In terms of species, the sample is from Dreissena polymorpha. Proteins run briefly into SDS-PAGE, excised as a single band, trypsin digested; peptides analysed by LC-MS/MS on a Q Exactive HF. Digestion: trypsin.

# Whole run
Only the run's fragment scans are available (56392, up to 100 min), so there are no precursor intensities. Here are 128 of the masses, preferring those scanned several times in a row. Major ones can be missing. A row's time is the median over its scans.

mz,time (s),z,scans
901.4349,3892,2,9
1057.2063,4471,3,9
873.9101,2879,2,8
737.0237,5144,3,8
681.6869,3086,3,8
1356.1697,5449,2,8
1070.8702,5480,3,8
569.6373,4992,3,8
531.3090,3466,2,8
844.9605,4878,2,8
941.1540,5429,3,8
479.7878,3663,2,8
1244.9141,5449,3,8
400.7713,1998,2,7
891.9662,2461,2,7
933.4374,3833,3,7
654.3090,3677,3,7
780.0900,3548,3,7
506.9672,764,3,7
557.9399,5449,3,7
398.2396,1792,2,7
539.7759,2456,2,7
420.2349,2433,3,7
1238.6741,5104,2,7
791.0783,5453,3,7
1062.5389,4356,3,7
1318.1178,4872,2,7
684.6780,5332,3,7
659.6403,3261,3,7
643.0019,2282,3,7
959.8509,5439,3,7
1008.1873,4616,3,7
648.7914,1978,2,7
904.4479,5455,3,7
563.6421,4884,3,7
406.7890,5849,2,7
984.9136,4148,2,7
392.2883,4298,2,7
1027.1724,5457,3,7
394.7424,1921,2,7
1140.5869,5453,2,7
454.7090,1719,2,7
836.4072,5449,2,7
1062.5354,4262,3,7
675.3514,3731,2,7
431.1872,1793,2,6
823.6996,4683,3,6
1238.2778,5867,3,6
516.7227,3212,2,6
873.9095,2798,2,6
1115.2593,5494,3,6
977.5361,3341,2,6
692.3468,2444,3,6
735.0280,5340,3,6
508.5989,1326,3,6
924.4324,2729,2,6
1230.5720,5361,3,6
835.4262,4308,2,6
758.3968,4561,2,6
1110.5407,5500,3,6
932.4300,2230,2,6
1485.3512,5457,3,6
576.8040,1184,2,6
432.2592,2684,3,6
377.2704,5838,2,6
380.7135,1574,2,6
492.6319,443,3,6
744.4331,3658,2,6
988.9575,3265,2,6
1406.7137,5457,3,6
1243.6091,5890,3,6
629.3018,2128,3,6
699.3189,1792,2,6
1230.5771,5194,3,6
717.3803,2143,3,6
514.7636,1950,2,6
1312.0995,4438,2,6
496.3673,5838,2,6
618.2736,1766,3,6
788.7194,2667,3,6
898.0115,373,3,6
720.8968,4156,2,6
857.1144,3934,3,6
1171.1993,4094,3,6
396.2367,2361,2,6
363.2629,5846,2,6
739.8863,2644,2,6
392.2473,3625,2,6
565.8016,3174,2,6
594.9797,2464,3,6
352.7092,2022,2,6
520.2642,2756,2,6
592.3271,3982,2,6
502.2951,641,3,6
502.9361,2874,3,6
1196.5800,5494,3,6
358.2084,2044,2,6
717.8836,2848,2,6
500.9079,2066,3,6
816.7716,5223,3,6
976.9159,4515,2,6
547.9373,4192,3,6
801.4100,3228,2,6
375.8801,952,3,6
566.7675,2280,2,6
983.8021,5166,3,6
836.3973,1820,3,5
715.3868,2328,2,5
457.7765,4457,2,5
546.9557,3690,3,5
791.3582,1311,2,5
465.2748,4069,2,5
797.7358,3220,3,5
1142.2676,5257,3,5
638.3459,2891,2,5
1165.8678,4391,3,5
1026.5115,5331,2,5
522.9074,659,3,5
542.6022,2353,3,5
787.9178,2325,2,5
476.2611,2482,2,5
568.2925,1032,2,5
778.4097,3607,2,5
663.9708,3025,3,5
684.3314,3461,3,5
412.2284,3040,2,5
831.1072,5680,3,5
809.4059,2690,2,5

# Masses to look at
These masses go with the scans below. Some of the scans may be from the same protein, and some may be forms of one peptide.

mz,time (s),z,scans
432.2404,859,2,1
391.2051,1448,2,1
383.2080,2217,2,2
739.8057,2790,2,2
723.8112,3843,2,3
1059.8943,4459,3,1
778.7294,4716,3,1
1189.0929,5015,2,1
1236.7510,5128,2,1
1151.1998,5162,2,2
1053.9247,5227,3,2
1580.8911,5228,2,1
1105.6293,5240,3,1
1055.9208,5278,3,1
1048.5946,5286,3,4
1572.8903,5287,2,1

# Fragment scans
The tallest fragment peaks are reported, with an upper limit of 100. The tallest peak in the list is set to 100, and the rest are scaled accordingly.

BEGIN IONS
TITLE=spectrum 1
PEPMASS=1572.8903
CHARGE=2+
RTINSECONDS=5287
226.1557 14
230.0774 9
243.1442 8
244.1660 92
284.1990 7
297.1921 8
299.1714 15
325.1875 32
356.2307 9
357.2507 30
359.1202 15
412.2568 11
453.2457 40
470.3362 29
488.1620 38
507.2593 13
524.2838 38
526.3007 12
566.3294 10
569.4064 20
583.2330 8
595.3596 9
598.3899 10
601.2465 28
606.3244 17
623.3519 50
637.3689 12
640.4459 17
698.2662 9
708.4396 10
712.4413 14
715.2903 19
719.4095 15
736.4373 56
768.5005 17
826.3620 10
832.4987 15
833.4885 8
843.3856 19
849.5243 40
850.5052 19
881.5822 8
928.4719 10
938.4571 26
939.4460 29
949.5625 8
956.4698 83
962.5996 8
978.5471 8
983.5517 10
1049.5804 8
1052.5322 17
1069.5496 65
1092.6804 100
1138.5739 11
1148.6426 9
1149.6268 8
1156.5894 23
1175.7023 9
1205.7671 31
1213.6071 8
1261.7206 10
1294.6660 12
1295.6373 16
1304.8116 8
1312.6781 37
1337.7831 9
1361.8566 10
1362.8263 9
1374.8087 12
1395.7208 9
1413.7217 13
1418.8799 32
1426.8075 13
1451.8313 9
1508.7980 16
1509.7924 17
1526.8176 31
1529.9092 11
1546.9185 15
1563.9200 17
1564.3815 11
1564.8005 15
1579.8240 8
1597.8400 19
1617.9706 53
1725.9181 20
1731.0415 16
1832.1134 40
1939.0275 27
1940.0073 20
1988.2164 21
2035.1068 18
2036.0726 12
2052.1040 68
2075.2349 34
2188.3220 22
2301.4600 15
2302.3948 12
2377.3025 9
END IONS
Interpretation: NDEELNKLLSGVTIAQGGVLPNIQAVLLPK isolated at M+1
P(correct): 0.90
Annotated peaks:
y2-H2O 226.1557
b2 230.0774
internal NK 243.1442
y2 244.1660
internal AVL 284.1990
internal QAV 299.1714
internal LPN 325.1875
internal LNK 356.2307
y3 357.2507
b3 359.1202
internal IQAV 412.2568
internal PNIQ 453.2457
y4 470.3362
b4 488.1620
internal PNIQA 524.2838
y5 569.4064
b5-H2O 583.2330
b5 601.2465
internal PNIQAV 623.3519
y6 640.4459
b6-NH3 698.2662
b6 715.2903
y7 768.5005
b7-NH3 826.3620
b7 843.3856
y8 881.5822
a8 928.4719
b8-H2O 938.4571
b8-NH3 939.4460
b8 956.4698
b9-NH3 1052.5322
b9 1069.5496
y10 1092.6804
b10-H2O 1138.5739
b10 1156.5894
y11 1205.7671
b11 1213.6071
b12-H2O 1294.6660
b12-NH3 1295.6373
b12 1312.6781
y13 1361.8566
b13-H2O 1395.7208
b13 1413.7217
y14 1418.8799
b14-H2O 1508.7980
b14-NH3 1509.7924
b14 1526.8176
y15-NH3 1529.9092
y15 1546.9185
b15-H2O 1579.8240
b15 1597.8400
y16 1617.9706
b16 1725.9181
y17 1731.0415
y18 1832.1134
b19 1939.0275
y20 1988.2164
b20-NH3 2035.1068
b20 2052.1040
y21 2075.2349
y22 2188.3220

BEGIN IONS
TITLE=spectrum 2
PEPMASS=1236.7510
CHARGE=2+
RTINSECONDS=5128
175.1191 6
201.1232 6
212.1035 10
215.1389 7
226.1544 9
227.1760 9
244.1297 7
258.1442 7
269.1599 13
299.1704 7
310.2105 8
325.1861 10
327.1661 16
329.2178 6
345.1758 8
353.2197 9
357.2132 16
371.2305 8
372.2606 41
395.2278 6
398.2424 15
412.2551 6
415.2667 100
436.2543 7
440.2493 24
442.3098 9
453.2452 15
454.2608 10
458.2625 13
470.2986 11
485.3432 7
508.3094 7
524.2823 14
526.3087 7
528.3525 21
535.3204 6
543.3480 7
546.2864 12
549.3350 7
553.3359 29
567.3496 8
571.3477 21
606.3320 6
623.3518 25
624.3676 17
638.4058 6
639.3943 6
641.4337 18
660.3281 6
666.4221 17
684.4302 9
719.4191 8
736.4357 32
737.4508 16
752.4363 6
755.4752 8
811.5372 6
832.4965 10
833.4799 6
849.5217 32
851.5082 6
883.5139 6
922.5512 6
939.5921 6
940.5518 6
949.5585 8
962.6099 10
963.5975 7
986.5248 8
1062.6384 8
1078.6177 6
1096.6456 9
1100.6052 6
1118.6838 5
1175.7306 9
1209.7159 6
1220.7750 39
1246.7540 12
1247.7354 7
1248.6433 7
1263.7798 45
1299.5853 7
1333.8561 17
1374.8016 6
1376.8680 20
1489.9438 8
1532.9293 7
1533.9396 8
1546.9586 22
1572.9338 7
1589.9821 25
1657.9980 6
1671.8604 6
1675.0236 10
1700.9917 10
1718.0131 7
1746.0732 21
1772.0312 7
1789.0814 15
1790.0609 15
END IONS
Interpretation: LLSGVTIAQGGVLPNIQAVLLPK[Carbamyl]K
P(correct): 0.90
Annotated peaks:
b2 227.1760
internal SGV 244.1297
internal LSG 258.1442
internal QAV 299.1704
internal VLP 310.2105
internal LPN 325.1861
internal SGVT 345.1758
b4-H2O 353.2197
internal LSGV 357.2132
b4 371.2305
y3-NH3 398.2424
internal IQAV 412.2551
y3 415.2667
internal PNIQ 453.2452
b5 470.2986
internal PNIQA 524.2823
y4 528.3525
a6 543.3480
b6-H2O 553.3359
b6 571.3477
internal PNIQAV 623.3518
y5 641.4337
b7-H2O 666.4221
b7 684.4302
b8-H2O 737.4508
b8 755.4752
y7 811.5372
b9 883.5139
b10-H2O 922.5512
y8 939.5921
b10 940.5518
b12-H2O 1078.6177
b12 1096.6456
b13 1209.7159
y11-NH3 1246.7540
y11 1263.7798
y12 1376.8680
y14 1532.9293
y14+i 1533.9396
y15-NH3 1572.9338
y15 1589.9821
y16-NH3 1700.9917
y16 1718.0131
y17-NH3 1772.0312
y17 1789.0814

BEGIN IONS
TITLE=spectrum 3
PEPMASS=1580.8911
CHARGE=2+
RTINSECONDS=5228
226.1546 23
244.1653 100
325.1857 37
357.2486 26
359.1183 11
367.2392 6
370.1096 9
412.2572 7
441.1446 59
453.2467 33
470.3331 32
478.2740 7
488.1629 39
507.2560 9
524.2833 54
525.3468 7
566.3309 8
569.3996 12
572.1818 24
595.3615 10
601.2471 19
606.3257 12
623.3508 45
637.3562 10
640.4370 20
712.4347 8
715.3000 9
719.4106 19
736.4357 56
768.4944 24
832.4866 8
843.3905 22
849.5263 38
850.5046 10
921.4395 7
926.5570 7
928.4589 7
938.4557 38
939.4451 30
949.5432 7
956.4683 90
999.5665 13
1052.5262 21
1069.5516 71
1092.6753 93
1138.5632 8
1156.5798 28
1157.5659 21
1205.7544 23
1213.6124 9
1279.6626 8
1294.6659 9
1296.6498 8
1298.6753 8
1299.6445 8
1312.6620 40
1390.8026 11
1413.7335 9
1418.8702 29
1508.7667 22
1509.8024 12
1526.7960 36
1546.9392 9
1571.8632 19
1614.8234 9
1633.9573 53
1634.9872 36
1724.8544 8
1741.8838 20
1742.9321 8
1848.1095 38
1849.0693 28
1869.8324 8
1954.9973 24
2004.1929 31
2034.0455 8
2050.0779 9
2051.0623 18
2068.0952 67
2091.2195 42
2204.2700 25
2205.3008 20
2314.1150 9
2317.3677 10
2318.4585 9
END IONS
Interpretation: NDEELNKLLSGVTISQGGVLPNIQAVLLPK isolated at M+1
P(correct): 0.99
Annotated peaks:
y2-H2O 226.1546
y2 244.1653
internal LPN 325.1857
y3 357.2486
b3 359.1183
internal IQAV 412.2572
internal PNIQ 453.2467
y4 470.3331
b4 488.1629
internal PNIQA 524.2833
y5 569.3996
b5 601.2471
internal PNIQAV 623.3508
y6 640.4370
b6 715.3000
y7 768.4944
b7 843.3905
b18(2+) 928.4589
b8-H2O 938.4557
b8-NH3 939.4451
b8 956.4683
b9-NH3 1052.5262
b9 1069.5516
y10 1092.6753
b10-H2O 1138.5632
b10 1156.5798
y11 1205.7544
b11 1213.6124
b12-H2O 1294.6659
b12 1312.6620
b13 1413.7335
y14 1418.8702
b14-H2O 1508.7667
b14-NH3 1509.8024
b14 1526.7960
y15 1546.9392
parent-NH3(2+) 1571.8632
y16 1633.9573
b16-NH3 1724.8544
b16 1741.8838
y18 1848.1095
b19 1954.9973
y20 2004.1929
b20-H2O 2050.0779
b20-NH3 2051.0623
b20 2068.0952
y21 2091.2195
y22 2204.2700
y23 2317.3677

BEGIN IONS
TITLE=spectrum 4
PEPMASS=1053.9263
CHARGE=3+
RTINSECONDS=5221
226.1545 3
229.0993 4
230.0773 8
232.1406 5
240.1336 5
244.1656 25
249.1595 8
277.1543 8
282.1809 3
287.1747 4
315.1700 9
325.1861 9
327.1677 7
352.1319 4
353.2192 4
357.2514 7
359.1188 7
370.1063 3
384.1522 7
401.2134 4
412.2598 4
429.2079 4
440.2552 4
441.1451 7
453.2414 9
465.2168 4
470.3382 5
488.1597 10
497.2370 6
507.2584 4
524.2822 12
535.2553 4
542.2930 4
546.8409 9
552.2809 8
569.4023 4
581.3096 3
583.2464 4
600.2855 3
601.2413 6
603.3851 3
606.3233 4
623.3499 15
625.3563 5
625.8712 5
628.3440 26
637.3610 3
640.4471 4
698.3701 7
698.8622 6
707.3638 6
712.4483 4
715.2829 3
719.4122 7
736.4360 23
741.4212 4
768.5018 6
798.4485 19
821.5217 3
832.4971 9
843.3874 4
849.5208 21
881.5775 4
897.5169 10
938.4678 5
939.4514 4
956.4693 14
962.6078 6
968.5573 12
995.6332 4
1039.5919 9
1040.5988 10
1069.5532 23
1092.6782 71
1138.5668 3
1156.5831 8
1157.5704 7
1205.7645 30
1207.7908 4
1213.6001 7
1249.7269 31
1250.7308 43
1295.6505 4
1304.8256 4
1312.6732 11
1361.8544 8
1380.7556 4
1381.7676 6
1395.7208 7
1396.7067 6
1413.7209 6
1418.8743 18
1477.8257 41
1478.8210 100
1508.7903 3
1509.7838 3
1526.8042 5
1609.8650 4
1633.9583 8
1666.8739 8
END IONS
Interpretation: NDEELNKLLSGVTISQGGVLPNIQAVLLPK
P(correct): 0.99
Annotated peaks:
y2-H2O 226.1545
b2 230.0773
y2 244.1656
internal LPN 325.1861
y3 357.2514
b3 359.1188
y4 470.3382
b4 488.1597
internal PNIQA 524.2822
y10(2+) 546.8409
y5 569.4023
b5 601.2413
y11(2+) 603.3851
internal PNIQAV 623.3499
y6 640.4471
b13-H2O(2+) 698.3701
b13-NH3(2+) 698.8622
b13(2+) 707.3638
b6 715.2829
y7 768.5018
b7 843.3874
y8 881.5775
b8-H2O 938.4678
b8-NH3 939.4514
b8 956.4693
y9 995.6332
b9 1069.5532
y10 1092.6782
b10-H2O 1138.5668
b10 1156.5831
y11 1205.7645
b11 1213.6001
b12-NH3 1295.6505
y12 1304.8256
b12 1312.6732
y13 1361.8544
b13-H2O 1395.7208
b13-NH3 1396.7067
b13 1413.7209
y14 1418.8743
b14-H2O 1508.7903
b14-NH3 1509.7838
b14 1526.8042
y16 1633.9583

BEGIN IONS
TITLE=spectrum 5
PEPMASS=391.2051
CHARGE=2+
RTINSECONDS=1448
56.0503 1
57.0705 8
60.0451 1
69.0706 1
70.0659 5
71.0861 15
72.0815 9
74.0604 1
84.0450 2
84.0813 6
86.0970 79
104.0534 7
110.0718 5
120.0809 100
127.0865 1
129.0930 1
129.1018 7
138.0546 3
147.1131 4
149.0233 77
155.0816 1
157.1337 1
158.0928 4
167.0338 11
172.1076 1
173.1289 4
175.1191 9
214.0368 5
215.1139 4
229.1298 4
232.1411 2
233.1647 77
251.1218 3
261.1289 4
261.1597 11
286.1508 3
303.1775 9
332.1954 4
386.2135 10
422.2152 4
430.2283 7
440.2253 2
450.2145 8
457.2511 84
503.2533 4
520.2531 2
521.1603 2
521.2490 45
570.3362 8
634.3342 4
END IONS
Interpretation: FIAM[Oxidation]AGR
P(correct): 0.99
Annotated peaks:
L/I immonium 86.0970
M immonium 104.0534
F immonium 120.0809
y1-NH3 158.0928
y1 175.1191
y2-NH3 215.1139
y5-CH4SO(2+) 229.1298
y2 232.1411
a2 233.1647
y5(2+) 261.1289
b2 261.1597
y3-NH3 286.1508
y3 303.1775
b3 332.1954
y4-CH4SO 386.2135
y4 450.2145
y5-CH4SO 457.2511
y5 521.2490
y6-CH4SO 570.3362
y6 634.3342

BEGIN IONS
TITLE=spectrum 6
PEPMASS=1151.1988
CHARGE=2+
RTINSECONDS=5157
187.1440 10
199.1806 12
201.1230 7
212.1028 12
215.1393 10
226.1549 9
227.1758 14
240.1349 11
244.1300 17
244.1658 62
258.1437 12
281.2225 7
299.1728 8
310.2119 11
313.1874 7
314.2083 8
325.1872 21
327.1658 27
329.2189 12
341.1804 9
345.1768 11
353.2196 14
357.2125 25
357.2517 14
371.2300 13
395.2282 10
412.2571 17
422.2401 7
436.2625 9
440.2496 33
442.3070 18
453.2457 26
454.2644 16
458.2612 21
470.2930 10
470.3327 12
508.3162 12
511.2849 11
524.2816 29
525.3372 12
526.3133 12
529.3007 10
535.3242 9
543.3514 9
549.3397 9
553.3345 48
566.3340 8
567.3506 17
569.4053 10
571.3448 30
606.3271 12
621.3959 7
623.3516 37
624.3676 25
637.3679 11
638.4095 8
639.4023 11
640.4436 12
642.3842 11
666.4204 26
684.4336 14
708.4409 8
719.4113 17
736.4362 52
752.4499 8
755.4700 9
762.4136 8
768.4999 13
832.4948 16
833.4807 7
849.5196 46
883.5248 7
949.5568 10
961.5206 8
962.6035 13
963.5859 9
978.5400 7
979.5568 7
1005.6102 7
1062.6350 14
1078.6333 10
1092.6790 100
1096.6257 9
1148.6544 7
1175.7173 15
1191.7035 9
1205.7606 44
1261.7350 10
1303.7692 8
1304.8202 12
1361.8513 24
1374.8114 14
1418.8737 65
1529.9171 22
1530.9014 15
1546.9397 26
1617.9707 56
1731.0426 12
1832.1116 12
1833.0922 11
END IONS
Against scan 2, the neutral mass is about 171.10 Da lighter. Recurring here: that scan's b2, b4, b5, b6, b7, b8, b9 and b12. Shifted by that mass: that scan's y3 to 244.1658 (y2 here), y4 to 357.2517 (y3 here), y5 to 470.3327 (y4 here), y7 to 640.4436 (y6 here), y8 to 768.4999 (y7 here).
Interpretation: LLSGVTIAQGGVLPNIQAVLLPK
P(correct): 0.99
Annotated peaks:
internal TI-CO 187.1440
a2 199.1806
internal LS 201.1230
internal PN 212.1028
internal TI 215.1393
y2-H2O 226.1549
b2 227.1758
internal LSG-H2O 240.1349
internal SGV 244.1300
y2 244.1658
internal LSG 258.1437
internal QAV 299.1728
internal VLP 310.2119
internal IAQ 313.1874
b3 314.2083
internal LPN 325.1872
internal SGVT 345.1768
b4-H2O 353.2196
internal LSGV 357.2125
y3 357.2517
b4 371.2300
internal IQAV 412.2571
internal PNIQ 453.2457
b5 470.2930
y4 470.3327
internal PNIQA 524.2816
a6 543.3514
b6-H2O 553.3345
y5 569.4053
b6 571.3448
internal PNIQAV 623.3516
y6 640.4436
b7-H2O 666.4204
b7 684.4336
b8 755.4700
y7 768.4999
b9 883.5248
b11-H2O 979.5568
b12-H2O 1078.6333
y10 1092.6790
b12 1096.6257
b13-H2O 1191.7035
y11 1205.7606
y12 1304.8202
y13 1361.8513
y14 1418.8737
y15-NH3 1529.9171
y15 1546.9397
y16 1617.9707
y17 1731.0426
y18 1832.1116

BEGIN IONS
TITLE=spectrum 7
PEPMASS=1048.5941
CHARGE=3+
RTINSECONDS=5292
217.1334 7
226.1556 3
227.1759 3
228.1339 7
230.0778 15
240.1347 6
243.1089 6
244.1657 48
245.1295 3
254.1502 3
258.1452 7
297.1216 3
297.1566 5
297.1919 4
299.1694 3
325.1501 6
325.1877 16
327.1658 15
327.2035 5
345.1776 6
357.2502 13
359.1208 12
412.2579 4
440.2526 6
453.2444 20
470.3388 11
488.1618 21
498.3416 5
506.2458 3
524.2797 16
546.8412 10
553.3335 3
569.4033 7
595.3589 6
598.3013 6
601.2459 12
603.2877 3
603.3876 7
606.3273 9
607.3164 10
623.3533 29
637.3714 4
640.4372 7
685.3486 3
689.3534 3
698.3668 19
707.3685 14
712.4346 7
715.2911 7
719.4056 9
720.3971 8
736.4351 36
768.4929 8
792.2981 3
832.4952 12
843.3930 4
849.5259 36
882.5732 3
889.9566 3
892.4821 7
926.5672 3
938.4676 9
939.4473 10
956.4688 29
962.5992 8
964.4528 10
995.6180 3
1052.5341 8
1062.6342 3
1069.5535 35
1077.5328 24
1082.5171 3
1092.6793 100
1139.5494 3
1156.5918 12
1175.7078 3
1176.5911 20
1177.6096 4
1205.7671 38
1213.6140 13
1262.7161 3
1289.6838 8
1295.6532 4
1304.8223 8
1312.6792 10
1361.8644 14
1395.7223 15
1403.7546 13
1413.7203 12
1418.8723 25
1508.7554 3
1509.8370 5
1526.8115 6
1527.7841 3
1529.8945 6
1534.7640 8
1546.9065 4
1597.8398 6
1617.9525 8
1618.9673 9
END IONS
Relative to scan 6, the neutral mass is about 842.38 Da heavier. Recurring here: that scan's y7, y10, y11, y12, y13, y14, y15 and y16. Shifted by that mass: scan 6's b2 to 1069.5535 (b9 here), b3 to 1156.5918 (b10 here), b4 to 1213.6140 (b11 here), b5 to 1312.6792 (b12 here), b6 to 1413.7203 (b13 here).
Interpretation: NDEELNKLLSGVTIAQGGVLPNIQAVLLPK
P(correct): 0.99
Annotated peaks:
y2-H2O 226.1556
internal LL 227.1759
internal LN 228.1339
b2 230.0778
internal LSG-H2O 240.1347
internal QGG 243.1089
y2 244.1657
internal LSG 258.1452
internal QAV 299.1694
internal LPN 325.1877
internal GGVL 327.2035
internal SGVT 345.1776
y3 357.2502
b3 359.1208
internal IQAV 412.2579
internal PNIQ 453.2444
y4 470.3388
b4 488.1618
internal PNIQA 524.2797
y10(2+) 546.8412
y5 569.4033
b11-H2O(2+) 598.3013
b5 601.2459
y11(2+) 603.3876
b11(2+) 607.3164
internal PNIQAV 623.3533
y6 640.4372
b13-H2O(2+) 698.3668
b13(2+) 707.3685
b6 715.2911
y7 768.4929
b7 843.3930
b8-H2O 938.4676
b8-NH3 939.4473
b8 956.4688
y9 995.6180
b9-NH3 1052.5341
b9 1069.5535
y10 1092.6793
b10-NH3 1139.5494
b10 1156.5918
y11 1205.7671
b11 1213.6140
b12-NH3 1295.6532
y12 1304.8223
b12 1312.6792
y13 1361.8644
b13-H2O 1395.7223
b13 1413.7203
y14 1418.8723
b14 1526.8115
y15-NH3 1529.8945
y15 1546.9065
b15 1597.8398
y16 1617.9525
y16+i 1618.9673

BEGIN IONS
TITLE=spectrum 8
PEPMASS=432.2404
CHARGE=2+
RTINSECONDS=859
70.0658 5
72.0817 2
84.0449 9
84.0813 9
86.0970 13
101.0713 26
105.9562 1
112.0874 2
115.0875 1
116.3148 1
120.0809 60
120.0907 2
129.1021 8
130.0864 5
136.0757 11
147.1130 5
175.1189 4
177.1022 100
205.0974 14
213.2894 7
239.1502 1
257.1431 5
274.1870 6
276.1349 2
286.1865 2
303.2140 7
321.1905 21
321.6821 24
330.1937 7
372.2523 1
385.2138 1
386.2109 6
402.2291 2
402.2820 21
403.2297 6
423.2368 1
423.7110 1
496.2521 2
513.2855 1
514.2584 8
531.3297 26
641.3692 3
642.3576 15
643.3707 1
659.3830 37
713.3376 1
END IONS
Interpretation: GFQEVRK
P(correct): 0.85
Other candidates: another sequence or form (0.15)
Annotated peaks:
V immonium 72.0817
E-H2O immonium 84.0449
K-NH3 immonium 84.0813
Q immonium 101.0713
R-NH3 immonium 112.0874
F immonium 120.0809
y1-H2O 129.1021
y1-NH3 130.0864
y1 147.1130
a2 177.1022
b2 205.0974
internal FQ 276.1349
y2-NH3 286.1865
y2 303.2140
y5-H2O(2+) 321.1905
y5-NH3(2+) 321.6821
y5(2+) 330.1937
y3 402.2820
parent-H2O(2+) 423.2368
y4 531.3297
y5-H2O 641.3692
y5-NH3 642.3576
y5 659.3830

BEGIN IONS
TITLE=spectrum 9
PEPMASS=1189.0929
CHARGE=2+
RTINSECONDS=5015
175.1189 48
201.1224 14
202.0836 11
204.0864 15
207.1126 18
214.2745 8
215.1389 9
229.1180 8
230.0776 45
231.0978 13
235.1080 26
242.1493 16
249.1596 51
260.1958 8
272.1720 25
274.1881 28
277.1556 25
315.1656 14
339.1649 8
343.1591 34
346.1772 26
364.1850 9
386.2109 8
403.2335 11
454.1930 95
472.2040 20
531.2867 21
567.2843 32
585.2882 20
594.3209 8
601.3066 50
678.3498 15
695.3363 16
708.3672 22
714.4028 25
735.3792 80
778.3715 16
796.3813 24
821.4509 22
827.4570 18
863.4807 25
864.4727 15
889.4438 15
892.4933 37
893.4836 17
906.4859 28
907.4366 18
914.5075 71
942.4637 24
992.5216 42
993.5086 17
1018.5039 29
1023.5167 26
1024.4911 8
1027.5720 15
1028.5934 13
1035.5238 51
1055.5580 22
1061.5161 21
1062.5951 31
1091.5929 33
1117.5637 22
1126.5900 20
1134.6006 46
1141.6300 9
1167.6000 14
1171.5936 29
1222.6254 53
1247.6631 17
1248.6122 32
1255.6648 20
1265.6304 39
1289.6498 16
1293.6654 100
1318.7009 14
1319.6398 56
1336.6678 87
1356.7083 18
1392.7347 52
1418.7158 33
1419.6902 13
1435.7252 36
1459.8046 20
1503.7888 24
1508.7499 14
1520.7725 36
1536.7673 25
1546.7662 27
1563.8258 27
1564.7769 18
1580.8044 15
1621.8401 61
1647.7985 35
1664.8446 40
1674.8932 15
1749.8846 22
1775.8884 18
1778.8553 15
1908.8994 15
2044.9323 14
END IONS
Interpretation: ELGGDLQTQVAMVEK[Carbamyl]GFQEVR
P(correct): 0.90
Annotated peaks:
y1 175.1189
internal DL-CO 201.1224
a2 215.1389
internal DL 229.1180
internal GGD 230.0776
internal LQ 242.1493
y2 274.1881
b4-H2O 339.1649
internal LGGD 343.1591
y3 403.2335
b5-H2O 454.1930
b5 472.2040
y4 531.2867
b6-H2O 567.2843
b6 585.2882
y5 678.3498
b7-H2O 695.3363
y6 735.3792
b8-H2O 796.3813
y7-NH3 889.4438
y7 906.4859
b9 942.4637
y8-NH3 1018.5039
b10-H2O 1023.5167
b10-NH3 1024.4911
y8 1035.5238
y9-NH3 1117.5637
y9 1134.6006
y10-NH3 1248.6122
y10 1265.6304
y11-NH3 1319.6398
y11 1336.6678
y12-NH3 1418.7158
y12 1435.7252
y13-NH3 1546.7662
y14 1664.8446
y15-NH3 1775.8884

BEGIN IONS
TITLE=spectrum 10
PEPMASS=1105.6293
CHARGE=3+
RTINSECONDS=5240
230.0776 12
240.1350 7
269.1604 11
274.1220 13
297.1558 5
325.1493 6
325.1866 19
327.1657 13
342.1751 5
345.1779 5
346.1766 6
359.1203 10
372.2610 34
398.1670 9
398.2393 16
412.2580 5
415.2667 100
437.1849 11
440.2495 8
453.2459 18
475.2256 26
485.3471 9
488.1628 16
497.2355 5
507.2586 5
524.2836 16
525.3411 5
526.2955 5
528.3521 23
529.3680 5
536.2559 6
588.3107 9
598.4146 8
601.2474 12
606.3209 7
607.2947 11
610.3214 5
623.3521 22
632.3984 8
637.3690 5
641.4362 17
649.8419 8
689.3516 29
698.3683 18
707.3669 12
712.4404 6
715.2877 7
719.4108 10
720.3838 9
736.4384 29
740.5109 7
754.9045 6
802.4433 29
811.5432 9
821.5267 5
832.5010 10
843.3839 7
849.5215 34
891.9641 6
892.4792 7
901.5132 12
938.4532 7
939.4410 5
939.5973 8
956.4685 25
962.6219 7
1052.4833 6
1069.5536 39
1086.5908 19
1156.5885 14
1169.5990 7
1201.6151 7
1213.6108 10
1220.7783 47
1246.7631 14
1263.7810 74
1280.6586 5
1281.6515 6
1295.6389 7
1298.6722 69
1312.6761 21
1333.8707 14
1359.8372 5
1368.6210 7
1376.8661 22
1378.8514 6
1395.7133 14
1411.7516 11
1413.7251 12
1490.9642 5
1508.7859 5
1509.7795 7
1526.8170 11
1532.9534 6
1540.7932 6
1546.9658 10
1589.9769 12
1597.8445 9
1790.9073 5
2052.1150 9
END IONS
Against scan 2, the neutral mass is about 842.38 Da heavier. The peaks in common include scan 2's y4, y5, y7, y8, y11, y12, y14 and y15. Moved by the same mass: that scan's b2 to 1069.5536 (b9 here), b4 to 1213.6108 (b11 here), b5 to 1312.6761 (b12 here), b6 to 1413.7251 (b13 here), b7 to 1526.8170 (b14 here).
Interpretation: NDEELNKLLSGVTIAQGGVLPNIQAVLLPK[Carbamyl]K
P(correct): 0.90
Annotated peaks:
b2 230.0776
internal PK[Carbamyl] 269.1604
internal LPN 325.1866
internal QGGV 342.1751
internal SGVT 345.1779
b3 359.1203
y3-NH3 398.2393
internal IQAV 412.2580
y3 415.2667
internal PNIQ 453.2459
b4 488.1628
internal PNIQA 524.2836
y4 528.3521
b5 601.2474
internal PNIQAV 623.3521
y11(2+) 632.3984
y5 641.4362
b13(2+) 707.3669
b6 715.2877
y6 740.5109
b14-H2O(2+) 754.9045
y7 811.5432
b7 843.3839
b17(2+) 891.9641
b8-H2O 938.4532
b8-NH3 939.4410
y8 939.5973
b8 956.4685
b9 1069.5536
b10 1156.5885
b11 1213.6108
y11-NH3 1246.7631
y11 1263.7810
b12-NH3 1295.6389
b12 1312.6761
y12-NH3 1359.8372
y12 1376.8661
b13-H2O 1395.7133
b13 1413.7251
b14-H2O 1508.7859
b14-NH3 1509.7795
b14 1526.8170
y14 1532.9534
y15 1589.9769
b15 1597.8445
b20 2052.1150

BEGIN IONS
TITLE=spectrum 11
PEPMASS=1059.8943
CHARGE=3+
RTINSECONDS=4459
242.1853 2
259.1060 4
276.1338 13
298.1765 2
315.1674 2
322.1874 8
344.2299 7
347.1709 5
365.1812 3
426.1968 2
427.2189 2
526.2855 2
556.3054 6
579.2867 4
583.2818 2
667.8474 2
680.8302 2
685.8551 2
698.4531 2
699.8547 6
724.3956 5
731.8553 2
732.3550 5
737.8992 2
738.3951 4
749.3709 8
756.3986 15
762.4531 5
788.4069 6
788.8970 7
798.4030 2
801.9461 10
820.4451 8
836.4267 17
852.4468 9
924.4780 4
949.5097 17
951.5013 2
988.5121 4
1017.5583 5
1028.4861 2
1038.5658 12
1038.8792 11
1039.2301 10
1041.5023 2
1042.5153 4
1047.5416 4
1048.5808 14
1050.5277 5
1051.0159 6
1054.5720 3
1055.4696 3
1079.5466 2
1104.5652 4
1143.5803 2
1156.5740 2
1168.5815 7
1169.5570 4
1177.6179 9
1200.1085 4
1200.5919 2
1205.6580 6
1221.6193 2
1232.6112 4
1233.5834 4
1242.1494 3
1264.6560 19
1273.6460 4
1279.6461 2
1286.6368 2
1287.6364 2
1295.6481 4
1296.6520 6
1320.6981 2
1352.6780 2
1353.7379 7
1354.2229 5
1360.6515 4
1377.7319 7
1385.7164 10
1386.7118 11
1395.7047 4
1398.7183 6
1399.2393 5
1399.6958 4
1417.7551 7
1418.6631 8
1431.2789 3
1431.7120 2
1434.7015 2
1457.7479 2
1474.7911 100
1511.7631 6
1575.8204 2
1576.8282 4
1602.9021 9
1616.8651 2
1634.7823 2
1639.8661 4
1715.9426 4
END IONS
Interpretation: SKKPDQNKM[Oxidation]M[Oxidation]ELLKPLSEVISGIQEFR
P(correct): 0.99
Annotated peaks:
internal LK 242.1853
internal PLS 298.1765
y2 322.1874
b3 344.2299
internal PLSE 427.2189
internal PLSEV 526.2855
b5 556.3054
y4 579.2867
internal PDQNK 583.2818
b12(2+) 731.8553
y13(2+) 737.8992
b13(2+) 788.4069
b7 798.4030
y14(2+) 801.9461
y7 836.4267
b14(2+) 852.4468
y8 949.5097
parent-CH4SO(3+) 1038.5658
y9 1048.5808
b10-CH4SO 1156.5740
y10 1177.6179
y11 1264.6560
y12 1377.7319
y13-NH3 1457.7479
y13 1474.7911
y14 1602.9021

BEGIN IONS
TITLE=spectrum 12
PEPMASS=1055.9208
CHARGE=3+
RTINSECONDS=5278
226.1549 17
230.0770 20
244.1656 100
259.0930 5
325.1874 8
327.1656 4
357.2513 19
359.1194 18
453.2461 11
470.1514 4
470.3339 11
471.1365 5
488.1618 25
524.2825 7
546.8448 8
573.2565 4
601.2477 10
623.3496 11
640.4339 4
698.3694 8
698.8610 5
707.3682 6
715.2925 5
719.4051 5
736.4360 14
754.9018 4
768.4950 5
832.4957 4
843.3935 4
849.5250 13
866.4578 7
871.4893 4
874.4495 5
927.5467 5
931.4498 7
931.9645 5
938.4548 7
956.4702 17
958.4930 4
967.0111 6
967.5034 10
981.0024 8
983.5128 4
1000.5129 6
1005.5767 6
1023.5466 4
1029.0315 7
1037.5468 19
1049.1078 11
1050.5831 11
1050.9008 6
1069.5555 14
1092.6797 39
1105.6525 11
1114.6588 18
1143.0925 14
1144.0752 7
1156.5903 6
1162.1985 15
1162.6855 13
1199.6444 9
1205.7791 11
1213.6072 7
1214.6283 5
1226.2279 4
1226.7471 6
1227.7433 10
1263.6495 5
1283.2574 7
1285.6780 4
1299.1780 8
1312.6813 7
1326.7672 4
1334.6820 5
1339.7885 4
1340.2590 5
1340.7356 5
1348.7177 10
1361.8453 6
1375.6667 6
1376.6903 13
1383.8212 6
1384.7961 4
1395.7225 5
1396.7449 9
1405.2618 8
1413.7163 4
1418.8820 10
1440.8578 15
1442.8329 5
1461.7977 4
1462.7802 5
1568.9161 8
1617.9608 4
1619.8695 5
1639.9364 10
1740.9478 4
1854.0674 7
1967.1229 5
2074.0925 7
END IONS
Interpretation: no reliable match

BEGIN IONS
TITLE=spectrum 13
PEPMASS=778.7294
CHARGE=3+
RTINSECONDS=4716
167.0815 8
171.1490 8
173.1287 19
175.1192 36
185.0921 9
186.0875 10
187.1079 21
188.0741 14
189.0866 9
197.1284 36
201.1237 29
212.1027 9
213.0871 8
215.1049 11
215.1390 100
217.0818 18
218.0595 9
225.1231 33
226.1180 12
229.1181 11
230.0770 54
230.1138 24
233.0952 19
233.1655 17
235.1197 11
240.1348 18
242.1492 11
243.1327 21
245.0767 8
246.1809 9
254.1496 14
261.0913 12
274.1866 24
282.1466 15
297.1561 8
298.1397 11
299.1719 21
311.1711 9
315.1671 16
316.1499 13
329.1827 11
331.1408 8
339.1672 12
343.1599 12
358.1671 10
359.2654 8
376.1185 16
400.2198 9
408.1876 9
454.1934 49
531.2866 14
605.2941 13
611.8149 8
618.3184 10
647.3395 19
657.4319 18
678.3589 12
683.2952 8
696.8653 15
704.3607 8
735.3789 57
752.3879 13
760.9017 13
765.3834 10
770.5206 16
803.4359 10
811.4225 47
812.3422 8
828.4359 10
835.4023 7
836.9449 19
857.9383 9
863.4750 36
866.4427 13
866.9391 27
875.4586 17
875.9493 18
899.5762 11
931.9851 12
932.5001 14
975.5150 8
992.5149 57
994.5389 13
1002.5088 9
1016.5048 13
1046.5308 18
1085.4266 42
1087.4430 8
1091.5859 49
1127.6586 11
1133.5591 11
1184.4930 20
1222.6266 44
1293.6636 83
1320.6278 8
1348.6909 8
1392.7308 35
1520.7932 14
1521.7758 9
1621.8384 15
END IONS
Against scan 9, the neutral mass is about 43.00 Da lighter. The peaks in common include scan 9's y1, y2, y4, y5 and y6. Moved by the same mass: scan 9's y7 to 863.4750, y8 to 992.5149, y9 to 1091.5859, y10 to 1222.6266, y11 to 1293.6636.
Interpretation: ELGGDLQTQVAMVEKGFQEVR
P(correct): 0.99
Annotated peaks:
y1 175.1192
internal DL-CO 201.1237
internal QT-H2O 212.1027
a2 215.1390
b2-H2O 225.1231
internal DL 229.1181
internal GGD 230.0770
internal QT 230.1138
internal LQ 242.1492
b2 243.1327
y2 274.1866
b3-H2O 282.1466
internal EKG-H2O 297.1561
internal QVA 299.1719
internal TQV-H2O 311.1711
internal EKG 315.1671
internal TQV 329.1827
b4-H2O 339.1672
internal LGGD 343.1599
internal TQVA 400.2198
b5-H2O 454.1934
y4 531.2866
y10(2+) 611.8149
y11(2+) 647.3395
y5 678.3589
y12(2+) 696.8653
y6 735.3789
y13-NH3(2+) 752.3879
y13(2+) 760.9017
y14(2+) 811.4225
y7 863.4750
y15-H2O(2+) 866.4427
y15-NH3(2+) 866.9391
y15(2+) 875.4586
y16(2+) 931.9851
y8 992.5149
y19(2+) 1046.5308
y9 1091.5859
y10 1222.6266
y11 1293.6636
y12 1392.7308
y13 1520.7932
y14 1621.8384

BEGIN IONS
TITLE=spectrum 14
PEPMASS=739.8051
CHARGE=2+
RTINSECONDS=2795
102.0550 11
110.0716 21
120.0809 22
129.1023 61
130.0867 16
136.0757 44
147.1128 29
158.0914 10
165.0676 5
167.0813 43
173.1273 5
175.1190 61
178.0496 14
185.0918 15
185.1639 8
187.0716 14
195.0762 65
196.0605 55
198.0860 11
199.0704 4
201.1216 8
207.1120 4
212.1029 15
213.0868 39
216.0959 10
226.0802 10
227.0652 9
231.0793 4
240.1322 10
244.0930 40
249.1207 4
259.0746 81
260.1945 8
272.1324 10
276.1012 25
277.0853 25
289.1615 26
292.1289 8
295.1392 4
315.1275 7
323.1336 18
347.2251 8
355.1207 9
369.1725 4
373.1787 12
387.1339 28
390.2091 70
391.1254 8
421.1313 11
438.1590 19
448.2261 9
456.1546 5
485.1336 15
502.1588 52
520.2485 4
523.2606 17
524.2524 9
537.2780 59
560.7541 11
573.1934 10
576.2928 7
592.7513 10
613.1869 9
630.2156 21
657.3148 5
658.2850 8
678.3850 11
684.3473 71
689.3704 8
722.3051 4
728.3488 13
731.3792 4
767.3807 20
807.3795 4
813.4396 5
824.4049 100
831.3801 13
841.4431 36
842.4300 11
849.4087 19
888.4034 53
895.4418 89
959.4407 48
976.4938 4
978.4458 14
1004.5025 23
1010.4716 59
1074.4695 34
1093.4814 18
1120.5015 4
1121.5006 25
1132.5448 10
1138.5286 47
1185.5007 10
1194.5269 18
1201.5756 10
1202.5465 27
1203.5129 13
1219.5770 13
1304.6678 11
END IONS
Interpretation: EM[Oxidation]QDAGM[Oxidation]FFTNR
P(correct): 0.99
Annotated peaks:
a1 102.0550
F immonium 120.0809
y1-NH3 158.0914
y1 175.1190
b2-CH4SO 213.0868
internal DAG 244.0930
b2-H2O 259.0746
y2-NH3 272.1324
internal AGM[Oxidation] 276.1012
b2 277.0853
y2 289.1615
internal QDA 315.1275
y3-NH3 373.1787
b3-H2O 387.1339
y3 390.2091
internal M[Oxidation]QD 391.1254
b4-H2O 502.1588
y4-NH3 520.2485
y4 537.2780
b5-H2O 573.1934
b6-H2O 630.2156
y5 684.3473
y6-CH4SO 767.3807
y7-CH4SO 824.4049
y6 831.3801
y7 888.4034
y8-CH4SO 895.4418
y8 959.4407
y9-CH4SO 1010.4716
y9 1074.4695
y10-CH4SO 1138.5286
y10-NH3 1185.5007

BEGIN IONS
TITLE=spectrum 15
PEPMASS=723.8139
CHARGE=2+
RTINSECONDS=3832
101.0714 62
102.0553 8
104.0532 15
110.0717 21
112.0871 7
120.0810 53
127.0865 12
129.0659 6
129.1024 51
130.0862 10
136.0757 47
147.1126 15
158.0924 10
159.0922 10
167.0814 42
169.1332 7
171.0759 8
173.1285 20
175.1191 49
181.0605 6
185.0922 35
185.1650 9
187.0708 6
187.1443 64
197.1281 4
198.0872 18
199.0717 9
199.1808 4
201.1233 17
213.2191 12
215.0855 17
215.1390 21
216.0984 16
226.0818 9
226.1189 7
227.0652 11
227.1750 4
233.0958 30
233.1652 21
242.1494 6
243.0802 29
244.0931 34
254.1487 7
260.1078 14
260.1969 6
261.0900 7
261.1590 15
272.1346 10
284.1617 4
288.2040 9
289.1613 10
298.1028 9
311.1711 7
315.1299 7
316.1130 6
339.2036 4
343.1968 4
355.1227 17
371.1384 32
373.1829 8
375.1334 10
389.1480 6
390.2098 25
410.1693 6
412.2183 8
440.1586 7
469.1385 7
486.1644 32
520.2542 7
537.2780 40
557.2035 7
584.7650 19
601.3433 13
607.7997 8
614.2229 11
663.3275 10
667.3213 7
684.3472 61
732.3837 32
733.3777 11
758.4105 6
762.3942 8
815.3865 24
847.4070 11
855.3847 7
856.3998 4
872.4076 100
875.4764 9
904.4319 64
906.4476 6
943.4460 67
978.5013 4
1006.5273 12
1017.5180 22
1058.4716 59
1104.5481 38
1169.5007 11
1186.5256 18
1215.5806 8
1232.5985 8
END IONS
Compared with scan 14, the neutral mass is about 31.98 Da lighter. The peaks in common include that scan's y1, y2, y3, y4 and y5.
Interpretation: EMQDAGMFFTNR
P(correct): 0.99
Annotated peaks:
Q immonium 101.0714
a1 102.0553
M immonium 104.0532
R-NH3 immonium 112.0871
F immonium 120.0810
internal AG 129.0659
y1-NH3 158.0924
y1 175.1191
internal DA 187.0708
internal TN-H2O 198.0872
internal TN 216.0984
a2 233.0958
b2-H2O 243.0802
internal QD 244.0931
internal MQ 260.1078
b2 261.0900
y2-NH3 272.1346
y2 289.1613
internal QDA 315.1299
b3-H2O 371.1384
y3-NH3 373.1829
internal MQD 375.1334
b3 389.1480
y3 390.2098
b4-H2O 486.1644
y4-NH3 520.2542
y4 537.2780
b5-H2O 557.2035
y10-H2O(2+) 584.7650
b6-H2O 614.2229
y5-NH3 667.3213
y5 684.3472
y6 815.3865
y7-NH3 855.3847
y7 872.4076
y8 943.4460
y9 1058.4716
y10-NH3 1169.5007
y10 1186.5256

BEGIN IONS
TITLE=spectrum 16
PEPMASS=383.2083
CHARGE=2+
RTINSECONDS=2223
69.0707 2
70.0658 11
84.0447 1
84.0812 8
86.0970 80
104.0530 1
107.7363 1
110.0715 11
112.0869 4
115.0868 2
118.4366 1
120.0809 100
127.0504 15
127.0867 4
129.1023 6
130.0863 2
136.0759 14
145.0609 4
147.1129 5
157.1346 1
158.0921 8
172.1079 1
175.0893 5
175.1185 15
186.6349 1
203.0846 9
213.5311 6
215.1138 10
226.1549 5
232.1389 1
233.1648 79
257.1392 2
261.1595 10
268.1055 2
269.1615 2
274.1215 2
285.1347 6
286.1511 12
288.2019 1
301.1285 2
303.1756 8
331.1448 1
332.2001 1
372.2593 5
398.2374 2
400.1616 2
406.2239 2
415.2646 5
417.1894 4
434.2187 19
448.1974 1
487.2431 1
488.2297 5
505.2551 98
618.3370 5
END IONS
Against scan 5, this peptide measures about 15.99 Da lighter. Recurring here: scan 5's b2, b3, y1, y2 and y3. Shifted by that mass: scan 5's y4 to 434.2187, y5 to 505.2551, y6 to 618.3370.
Interpretation: FIAMAGR
P(correct): 0.99
Annotated peaks:
L/I immonium 86.0970
M immonium 104.0530
R-NH3 immonium 112.0869
F immonium 120.0809
y1-NH3 158.0921
internal AM-CO 175.0893
y1 175.1185
internal AM 203.0846
y2-NH3 215.1138
y2 232.1389
a2 233.1648
b2 261.1595
internal AMA 274.1215
y3-NH3 286.1511
y3 303.1756
internal AMAG 331.1448
b3 332.2001
y4-NH3 417.1894
y4 434.2187
y5-NH3 488.2297
y5 505.2551
y6 618.3370

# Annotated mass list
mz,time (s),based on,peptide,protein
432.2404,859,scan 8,GFQEVRK,CAP N-terminal domain-containing protein (A0A9D3Z251)
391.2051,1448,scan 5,FIAM[Oxidation]AGR,CAP N-terminal domain-containing protein (A0A9D3Z251)
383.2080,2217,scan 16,FIAMAGR,CAP N-terminal domain-containing protein (A0A9D3Z251)
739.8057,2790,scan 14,EM[Oxidation]QDAGM[Oxidation]FFTNR,CAP N-terminal domain-containing protein (A0A9D3Z251)
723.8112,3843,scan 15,EMQDAGMFFTNR,CAP N-terminal domain-containing protein (A0A9D3Z251)
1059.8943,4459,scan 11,SKKPDQNKM[Oxidation]M[Oxidation]ELLKPLSEVISGIQEFR,CAP N-terminal domain-containing protein (A0A9D3Z251)
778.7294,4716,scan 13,ELGGDLQTQVAMVEKGFQEVR,CAP N-terminal domain-containing protein (A0A9D3Z251)
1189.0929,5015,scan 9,ELGGDLQTQVAMVEK[Carbamyl]GFQEVR,CAP N-terminal domain-containing protein (A0A9D3Z251)
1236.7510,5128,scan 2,LLSGVTIAQGGVLPNIQAVLLPK[Carbamyl]K,Histone H2A (A0A9D4NJW2)
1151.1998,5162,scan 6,LLSGVTIAQGGVLPNIQAVLLPK,Histone H2A (A0A9D4NJW2)
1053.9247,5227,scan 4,NDEELNKLLSGVTISQGGVLPNIQAVLLPK,a variant or close relative of Histone H2A (A0A9D4NJW2)
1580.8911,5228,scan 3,NDEELNKLLSGVTISQGGVLPNIQAVLLPK isolated at M+1,a variant or close relative of Histone H2A (A0A9D4NJW2)
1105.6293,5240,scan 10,NDEELNKLLSGVTIAQGGVLPNIQAVLLPK[Carbamyl]K,Histone H2A (A0A9D4NJW2)
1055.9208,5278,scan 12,unlabelled,-
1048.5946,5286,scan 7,NDEELNKLLSGVTIAQGGVLPNIQAVLLPK,Histone H2A (A0A9D4NJW2)
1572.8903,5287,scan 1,NDEELNKLLSGVTIAQGGVLPNIQAVLLPK isolated at M+1,Histone H2A (A0A9D4NJW2)

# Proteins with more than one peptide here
- Scans 1, 2, 3, 4, 6, 7 and 10: 5 peptides of Histone H2A (DPMN_003382, A0A9D4NJW2) or of its close relatives.
- Scans 5, 8, 9, 11, 13, 14, 15 and 16: 5 peptides of CAP N-terminal domain-containing protein (DPMN_070863, A0A9D3Z251). These scans cover residues 230-285 and 322-333 of its 519 residues.